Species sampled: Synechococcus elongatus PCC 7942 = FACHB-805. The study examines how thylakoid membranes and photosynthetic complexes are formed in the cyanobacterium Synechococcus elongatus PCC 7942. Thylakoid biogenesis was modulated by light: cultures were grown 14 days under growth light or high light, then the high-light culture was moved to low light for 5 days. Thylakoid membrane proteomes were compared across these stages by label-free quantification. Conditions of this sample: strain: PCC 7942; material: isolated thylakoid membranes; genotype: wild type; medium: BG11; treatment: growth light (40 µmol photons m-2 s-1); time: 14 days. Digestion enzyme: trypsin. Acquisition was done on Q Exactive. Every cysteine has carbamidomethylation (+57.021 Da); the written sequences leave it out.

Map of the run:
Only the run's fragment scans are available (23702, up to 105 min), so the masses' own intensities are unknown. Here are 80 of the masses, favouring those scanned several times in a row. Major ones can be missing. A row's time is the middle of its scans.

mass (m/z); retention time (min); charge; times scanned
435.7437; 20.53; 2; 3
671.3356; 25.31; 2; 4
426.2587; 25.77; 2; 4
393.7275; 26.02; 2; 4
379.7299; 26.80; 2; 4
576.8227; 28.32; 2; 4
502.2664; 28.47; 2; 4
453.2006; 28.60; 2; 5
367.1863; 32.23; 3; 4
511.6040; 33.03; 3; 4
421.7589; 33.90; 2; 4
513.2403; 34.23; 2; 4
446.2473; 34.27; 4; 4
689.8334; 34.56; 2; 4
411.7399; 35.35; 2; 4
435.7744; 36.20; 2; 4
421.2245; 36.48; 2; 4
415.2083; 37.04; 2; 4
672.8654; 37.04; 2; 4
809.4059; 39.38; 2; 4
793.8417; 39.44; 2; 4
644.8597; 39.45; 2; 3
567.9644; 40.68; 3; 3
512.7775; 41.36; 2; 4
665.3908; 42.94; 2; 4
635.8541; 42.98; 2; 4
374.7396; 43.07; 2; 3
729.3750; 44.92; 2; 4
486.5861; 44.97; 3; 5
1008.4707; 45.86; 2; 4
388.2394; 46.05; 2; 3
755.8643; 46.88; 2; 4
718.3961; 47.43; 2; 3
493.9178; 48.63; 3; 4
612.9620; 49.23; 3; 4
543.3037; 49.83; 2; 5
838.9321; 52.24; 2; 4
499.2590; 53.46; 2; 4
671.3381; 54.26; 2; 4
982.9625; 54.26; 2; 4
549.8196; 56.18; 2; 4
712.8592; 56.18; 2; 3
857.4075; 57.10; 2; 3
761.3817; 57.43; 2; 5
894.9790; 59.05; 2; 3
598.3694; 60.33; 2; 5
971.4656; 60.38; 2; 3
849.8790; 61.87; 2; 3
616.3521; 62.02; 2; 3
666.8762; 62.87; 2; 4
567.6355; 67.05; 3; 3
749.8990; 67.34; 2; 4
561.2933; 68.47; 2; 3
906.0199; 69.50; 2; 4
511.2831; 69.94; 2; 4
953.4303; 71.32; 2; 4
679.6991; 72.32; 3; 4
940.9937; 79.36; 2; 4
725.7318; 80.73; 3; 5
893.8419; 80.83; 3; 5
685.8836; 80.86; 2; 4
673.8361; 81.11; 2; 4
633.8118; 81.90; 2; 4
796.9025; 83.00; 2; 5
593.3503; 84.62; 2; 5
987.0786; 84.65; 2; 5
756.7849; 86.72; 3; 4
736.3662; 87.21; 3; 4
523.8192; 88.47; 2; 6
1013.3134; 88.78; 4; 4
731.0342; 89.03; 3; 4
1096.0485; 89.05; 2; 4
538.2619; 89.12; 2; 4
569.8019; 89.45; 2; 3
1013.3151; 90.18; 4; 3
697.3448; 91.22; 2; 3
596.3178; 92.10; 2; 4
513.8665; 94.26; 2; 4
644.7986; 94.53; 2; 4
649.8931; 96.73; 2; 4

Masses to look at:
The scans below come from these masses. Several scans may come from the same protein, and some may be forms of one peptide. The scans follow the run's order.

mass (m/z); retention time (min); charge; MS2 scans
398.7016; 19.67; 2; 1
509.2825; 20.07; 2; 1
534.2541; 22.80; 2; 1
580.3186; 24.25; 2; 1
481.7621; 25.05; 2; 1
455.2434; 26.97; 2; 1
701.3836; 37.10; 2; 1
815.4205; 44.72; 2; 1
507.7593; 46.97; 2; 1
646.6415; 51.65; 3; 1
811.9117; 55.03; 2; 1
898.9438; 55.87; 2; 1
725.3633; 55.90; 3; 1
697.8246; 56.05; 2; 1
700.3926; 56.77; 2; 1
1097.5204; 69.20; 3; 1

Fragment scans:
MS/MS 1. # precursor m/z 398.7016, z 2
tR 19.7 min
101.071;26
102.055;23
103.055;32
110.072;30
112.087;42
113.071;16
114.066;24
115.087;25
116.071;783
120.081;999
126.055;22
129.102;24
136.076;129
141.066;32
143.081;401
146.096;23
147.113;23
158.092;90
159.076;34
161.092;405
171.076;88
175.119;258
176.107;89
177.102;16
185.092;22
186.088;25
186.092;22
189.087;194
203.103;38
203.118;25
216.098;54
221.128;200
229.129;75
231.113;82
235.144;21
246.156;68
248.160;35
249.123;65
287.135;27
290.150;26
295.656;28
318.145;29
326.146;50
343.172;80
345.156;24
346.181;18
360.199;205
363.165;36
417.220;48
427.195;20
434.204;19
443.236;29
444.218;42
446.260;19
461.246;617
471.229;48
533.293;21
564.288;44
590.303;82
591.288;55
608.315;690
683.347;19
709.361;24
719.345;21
Proposed sequence: STFTNAR (0.99)
Source protein: Uncharacterized protein (Synpcc7942_1397, Q31NE2)
Fragment assignments:
* 120.08 = immonium F
* 608.32 = y5
* 461.25 = y4
* 161.09 = a2
* 175.12 = y1
* 360.20 = y3
* 221.13 = int. TF-CO
* 189.09 = b2
* 158.09 = y1-NH3
* 171.08 = b2-H2O
* 590.30 = y5-H2O
* 231.11 = int. TF-H2O
* 343.17 = y3-NH3
* 229.13 = y2-NH3
* 246.16 = y2
* 249.12 = int. TF
* 591.29 = y5-NH3
* 216.10 = int. TN
* 444.22 = y4-NH3
* 112.09 = immonium R-NH3
* 363.17 = int. FTN
* 443.24 = y4-H2O
* 318.15 = b3-H2O
* 295.66 = y5-H2O++
* 287.14 = int. TNA
* 186.09 = int. NA
* 709.36 = y6
* 345.16 = int. FTN-H2O
* 434.20 = int. FTNA
* 346.18 = y6-H2O++

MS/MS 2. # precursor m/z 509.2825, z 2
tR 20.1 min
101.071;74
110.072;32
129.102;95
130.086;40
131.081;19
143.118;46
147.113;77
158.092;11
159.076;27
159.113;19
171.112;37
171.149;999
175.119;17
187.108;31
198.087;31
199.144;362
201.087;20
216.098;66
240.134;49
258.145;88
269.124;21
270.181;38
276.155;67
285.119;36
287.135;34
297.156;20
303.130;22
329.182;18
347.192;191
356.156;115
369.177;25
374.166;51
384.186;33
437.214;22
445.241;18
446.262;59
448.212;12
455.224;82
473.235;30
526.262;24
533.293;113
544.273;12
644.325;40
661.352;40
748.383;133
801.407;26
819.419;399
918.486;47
Proposed sequence: VVASQSVAEK (0.99)
Source protein: Uncharacterized protein (Synpcc7942_1397, Q31NE2)
Fragment assignments:
* 171.15 = a2
* 819.42 = y8
* 199.14 = b2
* 347.19 = y3
* 748.38 = y7
* 533.29 = y5
* 129.10 = y1-H2O
* 258.15 = y2-H2O
* 147.11 = y1
* 101.07 = immonium Q
* 276.16 = y2
* 216.10 = int. SQ
* 446.26 = y4
* 374.17 = int. ASQS
* 918.49 = y9
* 143.12 = int. VA-CO
* 644.33 = y6-NH3
* 130.09 = y1-NH3
* 661.35 = y6
* 270.18 = b3
* 171.11 = int. VA
* 285.12 = int. SQS-H2O
* 287.14 = int. ASQ
* 198.09 = int. SQ-H2O
* 187.11 = int. SV
* 159.08 = int. AS
* 801.41 = y8-H2O
* 303.13 = int. SQS
* 269.12 = int. ASQ-H2O
* 201.09 = int. AE
* 159.11 = int. SV-CO
* 131.08 = int. AS-CO
* 329.18 = y3-H2O

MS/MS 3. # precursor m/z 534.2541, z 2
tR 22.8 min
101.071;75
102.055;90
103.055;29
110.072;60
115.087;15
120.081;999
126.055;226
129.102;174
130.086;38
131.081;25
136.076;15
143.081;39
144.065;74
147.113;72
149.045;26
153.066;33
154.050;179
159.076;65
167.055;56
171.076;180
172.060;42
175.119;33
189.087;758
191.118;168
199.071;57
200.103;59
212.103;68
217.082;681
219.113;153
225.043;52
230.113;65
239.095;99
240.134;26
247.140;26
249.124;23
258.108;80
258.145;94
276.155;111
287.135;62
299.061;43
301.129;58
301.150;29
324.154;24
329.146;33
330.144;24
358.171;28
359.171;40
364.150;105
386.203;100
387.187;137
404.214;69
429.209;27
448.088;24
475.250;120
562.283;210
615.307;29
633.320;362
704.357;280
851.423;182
Proposed sequence: SEFAASAQEK (0.99)
Source protein: Uncharacterized protein (Synpcc7942_1397, Q31NE2)
Fragment assignments:
* 120.08 = immonium F
* 189.09 = a2
* 217.08 = b2
* 633.32 = y6
* 704.36 = y7
* 562.28 = y5
* 851.42 = y8
* 129.10 = y1-H2O
* 191.12 = int. FA-CO
* 219.11 = int. FA
* 387.19 = y3-NH3
* 475.25 = y4
* 276.16 = y2
* 364.15 = b3
* 386.20 = y3-H2O
* 258.15 = y2-H2O
* 102.06 = immonium E
* 258.11 = int. QE
* 101.07 = immonium Q
* 147.11 = y1
* 404.21 = y3
* 212.10 = int. AAS-H2O
* 159.08 = int. AS
* 230.11 = int. AAS
* 287.14 = int. SAQ
* 200.10 = int. AQ
* 199.07 = b2-H2O
* 143.08 = int. AA
* 130.09 = y1-NH3
* 329.15 = int. AQE
* 615.31 = y6-H2O
* 301.15 = int. AASA
* 358.17 = int. ASAQ
* 131.08 = int. AS-CO
* 115.09 = int. AA-CO

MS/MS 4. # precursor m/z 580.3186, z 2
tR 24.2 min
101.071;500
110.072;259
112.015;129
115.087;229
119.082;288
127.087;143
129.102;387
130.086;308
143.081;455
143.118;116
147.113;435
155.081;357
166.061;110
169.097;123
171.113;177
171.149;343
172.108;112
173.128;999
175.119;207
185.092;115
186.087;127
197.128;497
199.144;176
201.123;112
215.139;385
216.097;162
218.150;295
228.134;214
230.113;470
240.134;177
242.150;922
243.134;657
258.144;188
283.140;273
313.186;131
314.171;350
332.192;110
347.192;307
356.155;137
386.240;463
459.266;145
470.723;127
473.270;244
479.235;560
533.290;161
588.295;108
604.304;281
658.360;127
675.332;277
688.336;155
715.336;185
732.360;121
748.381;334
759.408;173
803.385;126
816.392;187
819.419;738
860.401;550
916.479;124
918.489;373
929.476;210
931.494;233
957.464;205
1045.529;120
Compared with scan 2, this peptide measures about 142.07 Da heavier. The peaks in common include that scan's y1, y3, y5, y7, y8 and y9.
Proposed sequence: AAVVASQSVAEK (0.99)
Source protein: Uncharacterized protein (Synpcc7942_1397, Q31NE2)
Fragment assignments:
* 242.15 = b3
* 819.42 = y8
* 101.07 = immonium Q
* 143.08 = b2
* 147.11 = y1
* 129.10 = y1-H2O
* 918.49 = y9
* 748.38 = y7
* 130.09 = y1-NH3
* 347.19 = y3
* 115.09 = a2
* 258.14 = y2-H2O
* 533.29 = y5

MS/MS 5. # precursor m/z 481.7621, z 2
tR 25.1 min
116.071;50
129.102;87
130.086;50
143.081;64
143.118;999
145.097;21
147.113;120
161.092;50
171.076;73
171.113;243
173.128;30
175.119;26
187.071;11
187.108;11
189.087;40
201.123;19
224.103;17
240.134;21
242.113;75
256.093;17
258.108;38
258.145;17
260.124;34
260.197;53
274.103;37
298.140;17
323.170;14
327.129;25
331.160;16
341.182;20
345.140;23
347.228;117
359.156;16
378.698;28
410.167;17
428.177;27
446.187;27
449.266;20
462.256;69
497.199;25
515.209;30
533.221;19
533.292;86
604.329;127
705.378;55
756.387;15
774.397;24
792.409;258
Proposed sequence: AVSTAADSLK (0.99)
Source protein: Uncharacterized protein (Synpcc7942_1397, Q31NE2)
Fragment assignments:
* 143.12 = a2
* 792.41 = y8
* 171.11 = b2
* 604.33 = y6
* 147.11 = y1
* 347.23 = y3
* 129.10 = y1-H2O
* 533.29 = y5
* 242.11 = int. STA-H2O
* 171.08 = int. ST-H2O
* 462.26 = y4
* 143.08 = int. AA
* 705.38 = y7
* 260.20 = y2
* 161.09 = int. ST-CO
* 130.09 = y1-NH3
* 189.09 = int. ST
* 258.11 = int. AAD
* 274.10 = int. ADS
* 260.12 = int. STA
* 173.13 = int. SL-CO
* 774.40 = y8-H2O
* 345.14 = int. AADS
* 240.13 = b3-H2O
* 341.18 = b4-H2O
* 201.12 = int. SL
* 258.15 = b3
* 256.09 = int. ADS-H2O
* 359.16 = int. TAAD
* 331.16 = int. STAA
* 187.07 = int. AD
* 187.11 = int. VS

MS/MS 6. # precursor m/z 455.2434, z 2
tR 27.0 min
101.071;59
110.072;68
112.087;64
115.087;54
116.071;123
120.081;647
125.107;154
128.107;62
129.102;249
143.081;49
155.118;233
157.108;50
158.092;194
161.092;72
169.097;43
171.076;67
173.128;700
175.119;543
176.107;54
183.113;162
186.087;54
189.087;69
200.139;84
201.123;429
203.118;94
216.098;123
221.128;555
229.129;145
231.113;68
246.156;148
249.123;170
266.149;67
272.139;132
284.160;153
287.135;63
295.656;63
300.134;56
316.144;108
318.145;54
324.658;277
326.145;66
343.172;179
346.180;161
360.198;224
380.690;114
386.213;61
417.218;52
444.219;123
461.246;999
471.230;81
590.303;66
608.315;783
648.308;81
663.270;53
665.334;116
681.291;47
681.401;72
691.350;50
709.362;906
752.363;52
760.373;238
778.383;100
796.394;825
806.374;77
Relative to scan 1, this peptide measures about 113.08 Da heavier. Shared peaks include scan 1's y1, y2, y3, y4, y5 and y6.
Proposed sequence: LSTFTNAR (0.99)
Source protein: Uncharacterized protein (Synpcc7942_1397, Q31NE2)
Fragment assignments:
* 461.25 = y4
* 709.36 = y6
* 796.39 = y7
* 608.32 = y5
* 173.13 = a2
* 120.08 = immonium F
* 221.13 = int. TF-CO
* 175.12 = y1
* 201.12 = b2
* 360.20 = y3
* 158.09 = y1-NH3
* 343.17 = y3-NH3
* 249.12 = int. TF
* 183.11 = b2-H2O
* 346.18 = y6-H2O++
* 284.16 = b3-H2O
* 246.16 = y2
* 229.13 = y2-NH3
* 216.10 = int. TN
* 444.22 = y4-NH3
* 778.38 = y7-H2O
* 161.09 = int. ST-CO
* 189.09 = int. ST
* 231.11 = int. TF-H2O
* 171.08 = int. ST-H2O
* 590.30 = y5-H2O
* 112.09 = immonium R-NH3
* 287.14 = int. TNA
* 295.66 = y5-H2O++
* 186.09 = int. NA
* 691.35 = y6-H2O
* 157.11 = y1-H2O

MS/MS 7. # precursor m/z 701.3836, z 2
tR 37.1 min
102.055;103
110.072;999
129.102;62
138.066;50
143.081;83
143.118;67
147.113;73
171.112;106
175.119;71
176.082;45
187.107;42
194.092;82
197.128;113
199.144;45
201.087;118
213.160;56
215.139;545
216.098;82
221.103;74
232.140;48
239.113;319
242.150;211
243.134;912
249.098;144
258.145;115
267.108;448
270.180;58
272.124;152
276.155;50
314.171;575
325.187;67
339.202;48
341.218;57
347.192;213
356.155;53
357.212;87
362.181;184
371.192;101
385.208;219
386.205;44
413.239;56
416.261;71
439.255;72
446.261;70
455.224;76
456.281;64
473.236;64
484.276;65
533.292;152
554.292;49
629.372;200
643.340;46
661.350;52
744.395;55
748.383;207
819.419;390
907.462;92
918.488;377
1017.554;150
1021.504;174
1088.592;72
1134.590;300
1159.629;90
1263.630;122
Against scan 4, the neutral mass is about 242.13 Da heavier. The peaks in common include that scan's y1, y3, y5, y7, y8 and y9. Shifted by that mass: that scan's b2 to 385.21 (b4 here), b3 to 484.28 (b5 here).
Proposed sequence: LEAAVVASQSVAEK (0.99)
Source protein: Uncharacterized protein (Synpcc7942_1397, Q31NE2)
Fragment assignments:
* 243.13 = b2
* 314.17 = b3
* 215.14 = a2
* 819.42 = y8
* 918.49 = y9
* 385.21 = b4
* 347.19 = y3
* 242.15 = int. AAV
* 748.38 = y7
* 272.12 = int. EAA
* 533.29 = y5
* 1017.55 = y10
* 201.09 = int. EA
* 258.15 = y2-H2O
* 171.11 = int. AV
* 102.06 = immonium E
* 371.19 = int. EAAV
* 1159.63 = y12
* 357.21 = a4
* 143.08 = int. AA
* 216.10 = int. SQ
* 147.11 = y1
* 1088.59 = y11
* 446.26 = y4
* 143.12 = int. AV-CO
* 484.28 = b5
* 456.28 = a5
* 129.10 = y1-H2O
* 270.18 = int. AVV
* 341.22 = int. AAVV
* 661.35 = y6
* 276.16 = y2
* 643.34 = y6-H2O
* 199.14 = int. VV
* 386.21 = int. VASQ
* 187.11 = int. SV
Further peaks fit a co-eluting peptide: HELNYDNVALGR/2 at m/z 700.85, with y1 175.12, y2 232.14, b2 267.11, y4 416.26, y6 629.37, y7 744.40, y8 907.46, y9 1021.50, y10 1134.59, y11 1263.63

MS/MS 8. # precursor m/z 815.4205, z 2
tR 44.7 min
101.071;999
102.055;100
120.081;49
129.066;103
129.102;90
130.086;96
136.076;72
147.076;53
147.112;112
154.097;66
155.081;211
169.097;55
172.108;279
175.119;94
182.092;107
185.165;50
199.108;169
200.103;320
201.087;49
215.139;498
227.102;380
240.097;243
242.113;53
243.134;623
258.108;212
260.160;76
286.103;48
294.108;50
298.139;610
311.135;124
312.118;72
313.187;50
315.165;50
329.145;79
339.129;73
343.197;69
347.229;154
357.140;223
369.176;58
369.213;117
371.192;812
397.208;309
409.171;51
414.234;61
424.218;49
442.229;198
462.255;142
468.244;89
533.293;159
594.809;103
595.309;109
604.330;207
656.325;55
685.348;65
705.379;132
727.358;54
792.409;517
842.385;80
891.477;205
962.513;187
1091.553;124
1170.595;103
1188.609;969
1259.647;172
Relative to scan 5, the neutral mass is about 667.32 Da heavier. The peaks in common include scan 5's y1, y3, y4, y5, y6, y7 and y8.
Proposed sequence: LEQAPEAVSTAADSLK (0.99)
Source protein: Uncharacterized protein (Synpcc7942_1397, Q31NE2)
Fragment assignments:
* 101.07 = immonium Q
* 1188.61 = y12
* 371.19 = b3
* 243.13 = b2
* 298.14 = int. APE
* 792.41 = y8
* 215.14 = a2
* 227.10 = int. PE
* 200.10 = int. QA
* 397.21 = int. PEAV
* 172.11 = int. QA-CO
* 240.10 = int. EQ-H2O
* 258.11 = int. EQ
* 604.33 = y6
* 891.48 = y9
* 442.23 = b4
* 962.51 = y10
* 1259.65 = y13
* 199.11 = int. PE-CO
* 533.29 = y5
* 347.23 = y3
* 462.26 = y4
* 705.38 = y7
* 311.14 = int. EQA-H2O
* 1091.55 = y11
* 147.11 = y1
* 595.31 = y12++ 13C
* 594.81 = y12++
* 1170.60 = y12-H2O
* 102.06 = immonium E
* 130.09 = y1-NH3
* 129.10 = y1-H2O
* 329.15 = int. EQA
* 343.20 = a3
* 685.35 = y14-H2O++
* 414.23 = a4
* 369.18 = int. APEA
* 169.10 = int. AP
* 201.09 = int. EA
* 424.22 = b4-H2O

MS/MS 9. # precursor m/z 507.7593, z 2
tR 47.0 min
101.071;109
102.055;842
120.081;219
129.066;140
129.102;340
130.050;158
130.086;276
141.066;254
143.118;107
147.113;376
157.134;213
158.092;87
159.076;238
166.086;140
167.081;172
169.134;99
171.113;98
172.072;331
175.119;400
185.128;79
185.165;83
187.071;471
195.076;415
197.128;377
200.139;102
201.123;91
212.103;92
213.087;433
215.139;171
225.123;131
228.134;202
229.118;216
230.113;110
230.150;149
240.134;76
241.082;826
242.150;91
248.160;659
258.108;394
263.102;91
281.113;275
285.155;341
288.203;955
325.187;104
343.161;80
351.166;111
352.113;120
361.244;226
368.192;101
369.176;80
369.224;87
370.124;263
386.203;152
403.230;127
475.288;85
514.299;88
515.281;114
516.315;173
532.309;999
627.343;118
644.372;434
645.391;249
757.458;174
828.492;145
Proposed sequence: [Gln->pyro-Glu]-QEELGNLTK (0.99)
Source protein: Uncharacterized protein (Synpcc7942_1397, Q31NE2)
Fragment assignments:
* 532.31 = y5
* 102.06 = immonium E
* 241.08 = b2
* 248.16 = y2
* 213.09 = a2
* 147.11 = y1
* 285.16 = int. LGN
* 129.10 = y1-H2O
* 130.09 = y1-NH3
* 370.12 = b3
* 645.39 = y6
* 361.24 = y3
* 386.20 = int. GNLT
* 230.15 = y2-H2O
* 352.11 = b3-H2O
* 515.28 = y5-NH3
* 101.07 = immonium Q
* 514.30 = y5-H2O
* 475.29 = y4

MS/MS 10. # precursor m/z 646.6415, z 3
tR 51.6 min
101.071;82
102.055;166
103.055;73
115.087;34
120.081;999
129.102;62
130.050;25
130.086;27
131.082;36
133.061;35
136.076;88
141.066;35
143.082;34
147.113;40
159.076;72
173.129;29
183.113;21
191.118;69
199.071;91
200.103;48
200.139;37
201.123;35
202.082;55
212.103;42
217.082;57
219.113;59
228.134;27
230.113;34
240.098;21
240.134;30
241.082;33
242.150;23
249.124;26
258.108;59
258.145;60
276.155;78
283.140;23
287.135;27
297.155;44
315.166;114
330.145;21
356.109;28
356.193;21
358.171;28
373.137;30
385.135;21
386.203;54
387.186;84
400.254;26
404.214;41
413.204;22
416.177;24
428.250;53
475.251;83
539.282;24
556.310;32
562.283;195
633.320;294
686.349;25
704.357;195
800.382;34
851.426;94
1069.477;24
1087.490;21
Against scan 3, this peptide measures about 870.41 Da heavier. Shared peaks include scan 3's y1, y2, y3, y4, y5, y6, y7 and y8. Shifted by that mass: that scan's b2 to 1087.49 (b10 here).
Proposed sequence: LSNLQEDASEFAASAQEK (0.99)
Source protein: Uncharacterized protein (Synpcc7942_1397, Q31NE2)
Fragment assignments:
* 120.08 = immonium F
* 633.32 = y6
* 704.36 = y7
* 562.28 = y5
* 102.06 = immonium E
* 315.17 = b3
* 851.43 = y8
* 199.07 = int. SE-H2O
* 387.19 = y3-NH3
* 475.25 = y4
* 101.07 = immonium Q
* 276.16 = y2
* 159.08 = int. AS
* 191.12 = int. FA-CO
* 129.10 = y1-H2O
* 258.15 = y2-H2O
* 219.11 = int. FA
* 258.11 = int. QE
* 217.08 = int. SE
* 202.08 = int. SN
* 386.20 = y3-H2O
* 428.25 = b4
* 200.10 = int. AQ
* 297.16 = b3-H2O
* 212.10 = int. AAS-H2O
* 404.21 = y3
* 147.11 = y1
* 200.14 = int. NL-CO
* 131.08 = int. AS-CO
* 141.07 = int. AS-H2O
* 201.12 = b2
* 800.38 = b7
* 143.08 = int. AA
* 230.11 = int. AAS
* 115.09 = int. AA-CO
* 556.31 = b5
* 373.14 = int. QED
* 173.13 = a2
* 358.17 = int. ASAQ
* 287.14 = int. SAQ
* 130.09 = y1-NH3
* 228.13 = int. NL
* 400.25 = a4
* 686.35 = y7-H2O
* 1069.48 = b10-H2O
* 416.18 = int. SAQE
* 539.28 = b5-NH3
* 242.15 = int. LQ
* 183.11 = b2-H2O
* 356.19 = int. NLQ
* 240.10 = int. QE-H2O
* 1087.49 = b10

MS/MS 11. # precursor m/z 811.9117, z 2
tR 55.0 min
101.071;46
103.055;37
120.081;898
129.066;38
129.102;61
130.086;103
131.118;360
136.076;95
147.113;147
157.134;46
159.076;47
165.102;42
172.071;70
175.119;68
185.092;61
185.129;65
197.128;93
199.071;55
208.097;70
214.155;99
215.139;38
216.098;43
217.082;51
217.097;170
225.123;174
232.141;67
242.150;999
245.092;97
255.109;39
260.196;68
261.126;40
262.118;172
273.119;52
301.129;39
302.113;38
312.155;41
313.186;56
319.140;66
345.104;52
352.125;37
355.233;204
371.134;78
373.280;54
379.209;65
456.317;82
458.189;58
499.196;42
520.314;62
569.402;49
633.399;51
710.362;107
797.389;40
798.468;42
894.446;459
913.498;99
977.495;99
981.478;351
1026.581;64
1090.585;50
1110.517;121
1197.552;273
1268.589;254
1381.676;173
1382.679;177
Proposed sequence: LQLASESPSPSFFGR (0.99)
Source protein: Uncharacterized protein (Synpcc7942_1397, Q31NE2)
Fragment assignments:
* 242.15 = b2
* 120.08 = immonium F
* 894.45 = y8
* 981.48 = y9
* 1197.55 = y11
* 1268.59 = y12
* 355.23 = b3
* 1382.68 = y13 13C
* 225.12 = b2-NH3
* 1381.68 = y13
* 1110.52 = y10
* 710.36 = y6
* 214.16 = a2
* 175.12 = y1
* 232.14 = y2
* 379.21 = y3
* 185.13 = int. LA
* 185.09 = int. SP
* 313.19 = int. QLA
* 199.07 = int. SE-H2O
* 217.08 = int. SE
* 159.08 = int. AS
* 101.07 = immonium Q
* 157.13 = int. LA-CO
* 797.39 = y7

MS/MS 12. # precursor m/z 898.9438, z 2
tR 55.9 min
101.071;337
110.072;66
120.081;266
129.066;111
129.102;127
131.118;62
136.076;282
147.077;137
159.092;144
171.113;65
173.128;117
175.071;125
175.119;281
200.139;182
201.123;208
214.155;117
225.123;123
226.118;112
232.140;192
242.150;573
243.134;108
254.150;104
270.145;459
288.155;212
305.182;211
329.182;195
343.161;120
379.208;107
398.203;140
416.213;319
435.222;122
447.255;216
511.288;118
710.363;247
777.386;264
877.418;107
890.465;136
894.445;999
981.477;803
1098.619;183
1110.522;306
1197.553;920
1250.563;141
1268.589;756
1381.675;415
Compared with scan 11, this peptide measures about 174.06 Da heavier. Shared peaks include scan 11's y3, y6, y8, y9, y10, y11, y12 and y13. Shifted by that mass: scan 11's b2 to 416.21 (b4 here).
Proposed sequence: SSLQLASESPSPSFFGR (0.99)
Source protein: Uncharacterized protein (Synpcc7942_1397, Q31NE2)
Fragment assignments:
* 894.45 = y8
* 1197.55 = y11
* 981.48 = y9
* 1268.59 = y12
* 242.15 = int. LQ
* 270.15 = b3-H2O
* 1381.68 = y13
* 101.07 = immonium Q
* 416.21 = b4
* 1110.52 = y10
* 175.12 = y1
* 120.08 = immonium F
* 710.36 = y6
* 288.16 = b3
* 201.12 = int. SL
* 329.18 = int. SLQ
* 232.14 = y2
* 398.20 = b4-H2O
* 147.08 = a2
* 175.07 = b2
* 511.29 = b5-H2O
* 173.13 = int. SL-CO
* 214.16 = int. LQ-CO
* 877.42 = y8-NH3
* 379.21 = y3

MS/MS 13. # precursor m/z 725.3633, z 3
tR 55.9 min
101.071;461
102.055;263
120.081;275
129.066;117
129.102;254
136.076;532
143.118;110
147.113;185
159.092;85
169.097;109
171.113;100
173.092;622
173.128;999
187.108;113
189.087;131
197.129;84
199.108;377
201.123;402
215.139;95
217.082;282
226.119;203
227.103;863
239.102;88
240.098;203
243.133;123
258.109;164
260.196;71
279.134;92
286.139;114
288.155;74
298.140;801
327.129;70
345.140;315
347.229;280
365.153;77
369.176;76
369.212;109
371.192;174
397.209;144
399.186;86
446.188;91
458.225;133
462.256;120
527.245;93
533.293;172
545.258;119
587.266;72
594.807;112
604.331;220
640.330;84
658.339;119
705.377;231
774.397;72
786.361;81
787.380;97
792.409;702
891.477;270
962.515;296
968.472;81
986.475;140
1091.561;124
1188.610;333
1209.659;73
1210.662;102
Relative to scan 8, the neutral mass is about 544.24 Da heavier. Recurring here: that scan's y6, y7, y8, y9, y10, y11, y12 and y12++. Shifted by that mass: scan 8's b2 to 787.38 (b7 here), b4 to 986.48 (b9 here).
Proposed sequence: TVSEQLEQAPEAVSTAADSLK (0.99)
Source protein: Uncharacterized protein (Synpcc7942_1397, Q31NE2)
Fragment assignments:
* 173.13 = a2
* 227.10 = int. PE
* 298.14 = int. APE
* 792.41 = y8
* 173.09 = int. TA
* 101.07 = immonium Q
* 201.12 = b2
* 199.11 = int. PE-CO
* 1188.61 = y12
* 345.14 = int. SEQ
* 962.52 = y10
* 217.08 = int. SE
* 347.23 = y3
* 891.48 = y9
* 102.06 = immonium E
* 129.10 = y1-H2O
* 705.38 = y7
* 604.33 = y6
* 240.10 = int. EQ-H2O
* 147.11 = y1
* 371.19 = int. EQL
* 533.29 = y5
* 258.11 = int. EQ
* 397.21 = int. PEAV
* 986.48 = b9
* 458.23 = int. SEQL
* 189.09 = int. ST
* 1091.56 = y11
* 243.13 = int. LE
* 462.26 = y4
* 658.34 = b6
* 545.26 = b5
* 187.11 = int. VS
* 594.81 = y12++
* 143.12 = int. AV-CO
* 169.10 = int. AP
* 171.11 = int. AV
* 787.38 = b7
* 215.14 = int. LE-CO
* 527.25 = b5-H2O
* 399.19 = b4-H2O
* 640.33 = b6-H2O
* 968.47 = b9-H2O
* 369.18 = int. APEA
* 288.16 = b3
* 774.40 = y8-H2O
* 260.20 = y2
* 327.13 = int. SEQ-H2O

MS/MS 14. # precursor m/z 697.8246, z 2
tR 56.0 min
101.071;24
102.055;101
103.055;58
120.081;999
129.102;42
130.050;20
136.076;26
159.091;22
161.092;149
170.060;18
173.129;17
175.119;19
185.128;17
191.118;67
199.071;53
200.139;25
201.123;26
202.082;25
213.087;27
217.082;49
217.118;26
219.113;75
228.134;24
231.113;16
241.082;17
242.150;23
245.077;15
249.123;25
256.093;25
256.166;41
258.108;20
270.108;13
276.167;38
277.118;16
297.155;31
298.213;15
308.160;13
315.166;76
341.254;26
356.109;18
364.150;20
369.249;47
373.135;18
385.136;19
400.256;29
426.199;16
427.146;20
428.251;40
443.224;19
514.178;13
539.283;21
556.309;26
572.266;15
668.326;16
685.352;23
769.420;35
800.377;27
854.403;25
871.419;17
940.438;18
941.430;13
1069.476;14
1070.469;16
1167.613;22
Against scan 10, the neutral mass is about 543.27 Da lighter. Recurring here: that scan's b2, b3, b4, b5 and b7. Moved by the same mass: that scan's y7 to 161.09 (y2 here), y8 to 308.16 (y3 here).
Proposed sequence: LSNLQEDASEFAA (0.99)
Source protein: Uncharacterized protein (Synpcc7942_1397, Q31NE2)
Fragment assignments:
* 120.08 = immonium F
* 161.09 = y2
* 102.06 = immonium E
* 315.17 = b3
* 219.11 = int. FA
* 191.12 = int. FA-CO
* 199.07 = int. SE-H2O
* 217.08 = int. SE
* 428.25 = b4
* 297.16 = b3-H2O
* 400.26 = a4
* 800.38 = b7
* 201.12 = b2
* 556.31 = b5
* 249.12 = int. EF-CO
* 200.14 = int. NL-CO
* 202.08 = int. SN
* 228.13 = int. NL
* 101.07 = immonium Q
* 685.35 = b6
* 242.15 = int. LQ
* 539.28 = b5-NH3
* 258.11 = int. QE
* 364.15 = int. SEF
* 443.22 = int. SNLQ
* 940.44 = b9-H2O
* 373.14 = int. QED
* 871.42 = b8
* 173.13 = a2
* 1070.47 = b10-NH3
* 668.33 = b6-NH3
* 277.12 = int. EF
* 245.08 = int. ED
* 1069.48 = b10-H2O
* 941.43 = b9-NH3
* 308.16 = y3

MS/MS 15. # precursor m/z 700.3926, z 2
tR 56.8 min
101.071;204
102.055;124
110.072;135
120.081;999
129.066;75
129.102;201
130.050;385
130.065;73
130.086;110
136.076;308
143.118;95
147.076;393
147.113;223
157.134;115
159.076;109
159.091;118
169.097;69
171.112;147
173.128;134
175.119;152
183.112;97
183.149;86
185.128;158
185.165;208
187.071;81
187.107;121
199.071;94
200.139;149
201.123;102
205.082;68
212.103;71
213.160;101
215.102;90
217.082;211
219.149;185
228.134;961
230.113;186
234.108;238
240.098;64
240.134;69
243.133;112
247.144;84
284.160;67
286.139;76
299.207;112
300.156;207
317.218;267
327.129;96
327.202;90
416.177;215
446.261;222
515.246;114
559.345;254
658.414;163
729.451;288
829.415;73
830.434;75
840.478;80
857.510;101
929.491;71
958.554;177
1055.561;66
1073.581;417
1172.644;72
Proposed sequence: GGLVDTQAVIEGLK (0.99)
Source protein: 2-hydroxyacid dehydrogenase-like (Synpcc7942_1347, Q31NJ2)
Fragment assignments:
* 228.13 = b3
* 1073.58 = y10
* 729.45 = y7
* 317.22 = y3
* 559.35 = y5
* 147.11 = y1
* 446.26 = y4
* 416.18 = int. DTQA
* 300.16 = int. IEG
* 101.07 = immonium Q
* 129.10 = y1-H2O
* 958.55 = y9
* 658.41 = y6
* 200.14 = a3
* 102.06 = immonium E
* 299.21 = y3-H2O
* 130.09 = y1-NH3
* 857.51 = y8
* 327.20 = b4
* 840.48 = y8-NH3
* 1172.64 = y11

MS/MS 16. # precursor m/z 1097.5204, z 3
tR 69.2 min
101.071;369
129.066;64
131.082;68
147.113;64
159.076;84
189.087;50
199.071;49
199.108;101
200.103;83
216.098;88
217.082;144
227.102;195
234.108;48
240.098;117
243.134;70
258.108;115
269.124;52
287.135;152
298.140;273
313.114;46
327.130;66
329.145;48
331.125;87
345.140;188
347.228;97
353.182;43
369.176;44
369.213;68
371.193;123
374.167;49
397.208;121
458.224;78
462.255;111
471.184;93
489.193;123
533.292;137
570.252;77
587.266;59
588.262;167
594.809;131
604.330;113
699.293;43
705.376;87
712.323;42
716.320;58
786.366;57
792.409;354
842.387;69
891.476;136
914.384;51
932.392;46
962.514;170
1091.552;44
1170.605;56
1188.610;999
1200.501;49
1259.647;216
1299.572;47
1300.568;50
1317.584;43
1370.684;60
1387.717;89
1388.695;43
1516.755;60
Against scan 13, the neutral mass is about 1116.47 Da heavier. Recurring here: scan 13's y6, y7, y8, y9, y10, y11, y12 and y12++. Moved by the same mass: that scan's b2 to 1317.58 (b13 here).
Proposed sequence: SAQSDVQDTANTVSEQLEQAPEAVSTAADSLK (0.99)
Source protein: Uncharacterized protein (Synpcc7942_1397, Q31NE2)
Fragment assignments:
* 1188.61 = y12
* 101.07 = immonium Q
* 792.41 = y8
* 298.14 = int. APE
* 1259.65 = y13
* 227.10 = int. PE
* 345.14 = int. QDT
* 962.51 = y10
* 588.26 = b6
* 287.14 = b3
* 217.08 = int. DT
* 533.29 = y5
* 891.48 = y9
* 594.81 = y12++
* 371.19 = int. EQL
* 489.19 = b5
* 397.21 = int. PEAV
* 240.10 = int. EQ-H2O
* 258.11 = int. EQ
* 604.33 = y6
* 462.26 = y4
* 199.11 = int. PE-CO
* 347.23 = y3
* 471.18 = b5-H2O
* 1387.72 = y14
* 216.10 = int. QS
* 331.13 = int. QSD
* 705.38 = y7
* 159.08 = b2
* 200.10 = int. AQ
* 458.22 = int. SEQL
* 570.25 = b6-H2O
* 243.13 = int. LE
* 131.08 = a2
* 327.13 = int. QDT-H2O
* 147.11 = y1
* 1370.68 = y14-NH3
* 1516.76 = y15
* 716.32 = b7
* 1170.61 = y12-H2O
* 269.12 = b3-H2O
* 914.38 = b9-H2O
* 189.09 = int. ST
* 1300.57 = b13-NH3
* 199.07 = int. DT-H2O
* 1200.50 = b12-H2O
* 374.17 = b4
* 329.15 = int. EQA
* 1299.57 = b13-H2O
* 313.11 = int. QSD-H2O
* 932.39 = b9
* 1091.55 = y11
* 369.18 = int. APEA
* 1317.58 = b13
* 353.18 = int. EQL-H2O
* 699.29 = b7-NH3

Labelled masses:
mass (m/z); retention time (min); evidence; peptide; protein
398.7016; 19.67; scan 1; STFTNAR; Uncharacterized protein (Q31NE2)
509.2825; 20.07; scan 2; VVASQSVAEK; Uncharacterized protein (Q31NE2)
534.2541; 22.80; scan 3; SEFAASAQEK; Uncharacterized protein (Q31NE2)
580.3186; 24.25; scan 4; AAVVASQSVAEK; Uncharacterized protein (Q31NE2)
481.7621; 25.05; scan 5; AVSTAADSLK; Uncharacterized protein (Q31NE2)
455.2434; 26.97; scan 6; LSTFTNAR; Uncharacterized protein (Q31NE2)
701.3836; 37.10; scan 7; LEAAVVASQSVAEK; Uncharacterized protein (Q31NE2)
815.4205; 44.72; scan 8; LEQAPEAVSTAADSLK; Uncharacterized protein (Q31NE2)
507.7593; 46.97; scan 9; [Gln->pyro-Glu]-QEELGNLTK; Uncharacterized protein (Q31NE2)
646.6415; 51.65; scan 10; LSNLQEDASEFAASAQEK; Uncharacterized protein (Q31NE2)
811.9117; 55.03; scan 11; LQLASESPSPSFFGR; Uncharacterized protein (Q31NE2)
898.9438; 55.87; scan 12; SSLQLASESPSPSFFGR; Uncharacterized protein (Q31NE2)
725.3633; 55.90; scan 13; TVSEQLEQAPEAVSTAADSLK; Uncharacterized protein (Q31NE2)
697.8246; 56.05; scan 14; LSNLQEDASEFAA; Uncharacterized protein (Q31NE2)
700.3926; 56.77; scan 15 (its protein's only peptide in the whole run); GGLVDTQAVIEGLK; 2-hydroxyacid dehydrogenase-like (Q31NJ2) (rests on one peptide)
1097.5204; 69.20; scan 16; SAQSDVQDTANTVSEQLEQAPEAVSTAADSLK; Uncharacterized protein (Q31NE2)

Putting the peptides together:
- Scans 1, 2, 3, 4, 5, 6, 7, 8, 9, 10, 11, 12, 13, 14 and 16: 15 peptides of Uncharacterized protein (Synpcc7942_1397, Q31NE2). These scans cover residues 317-383, 389-402 and 412-428 of its 442 residues.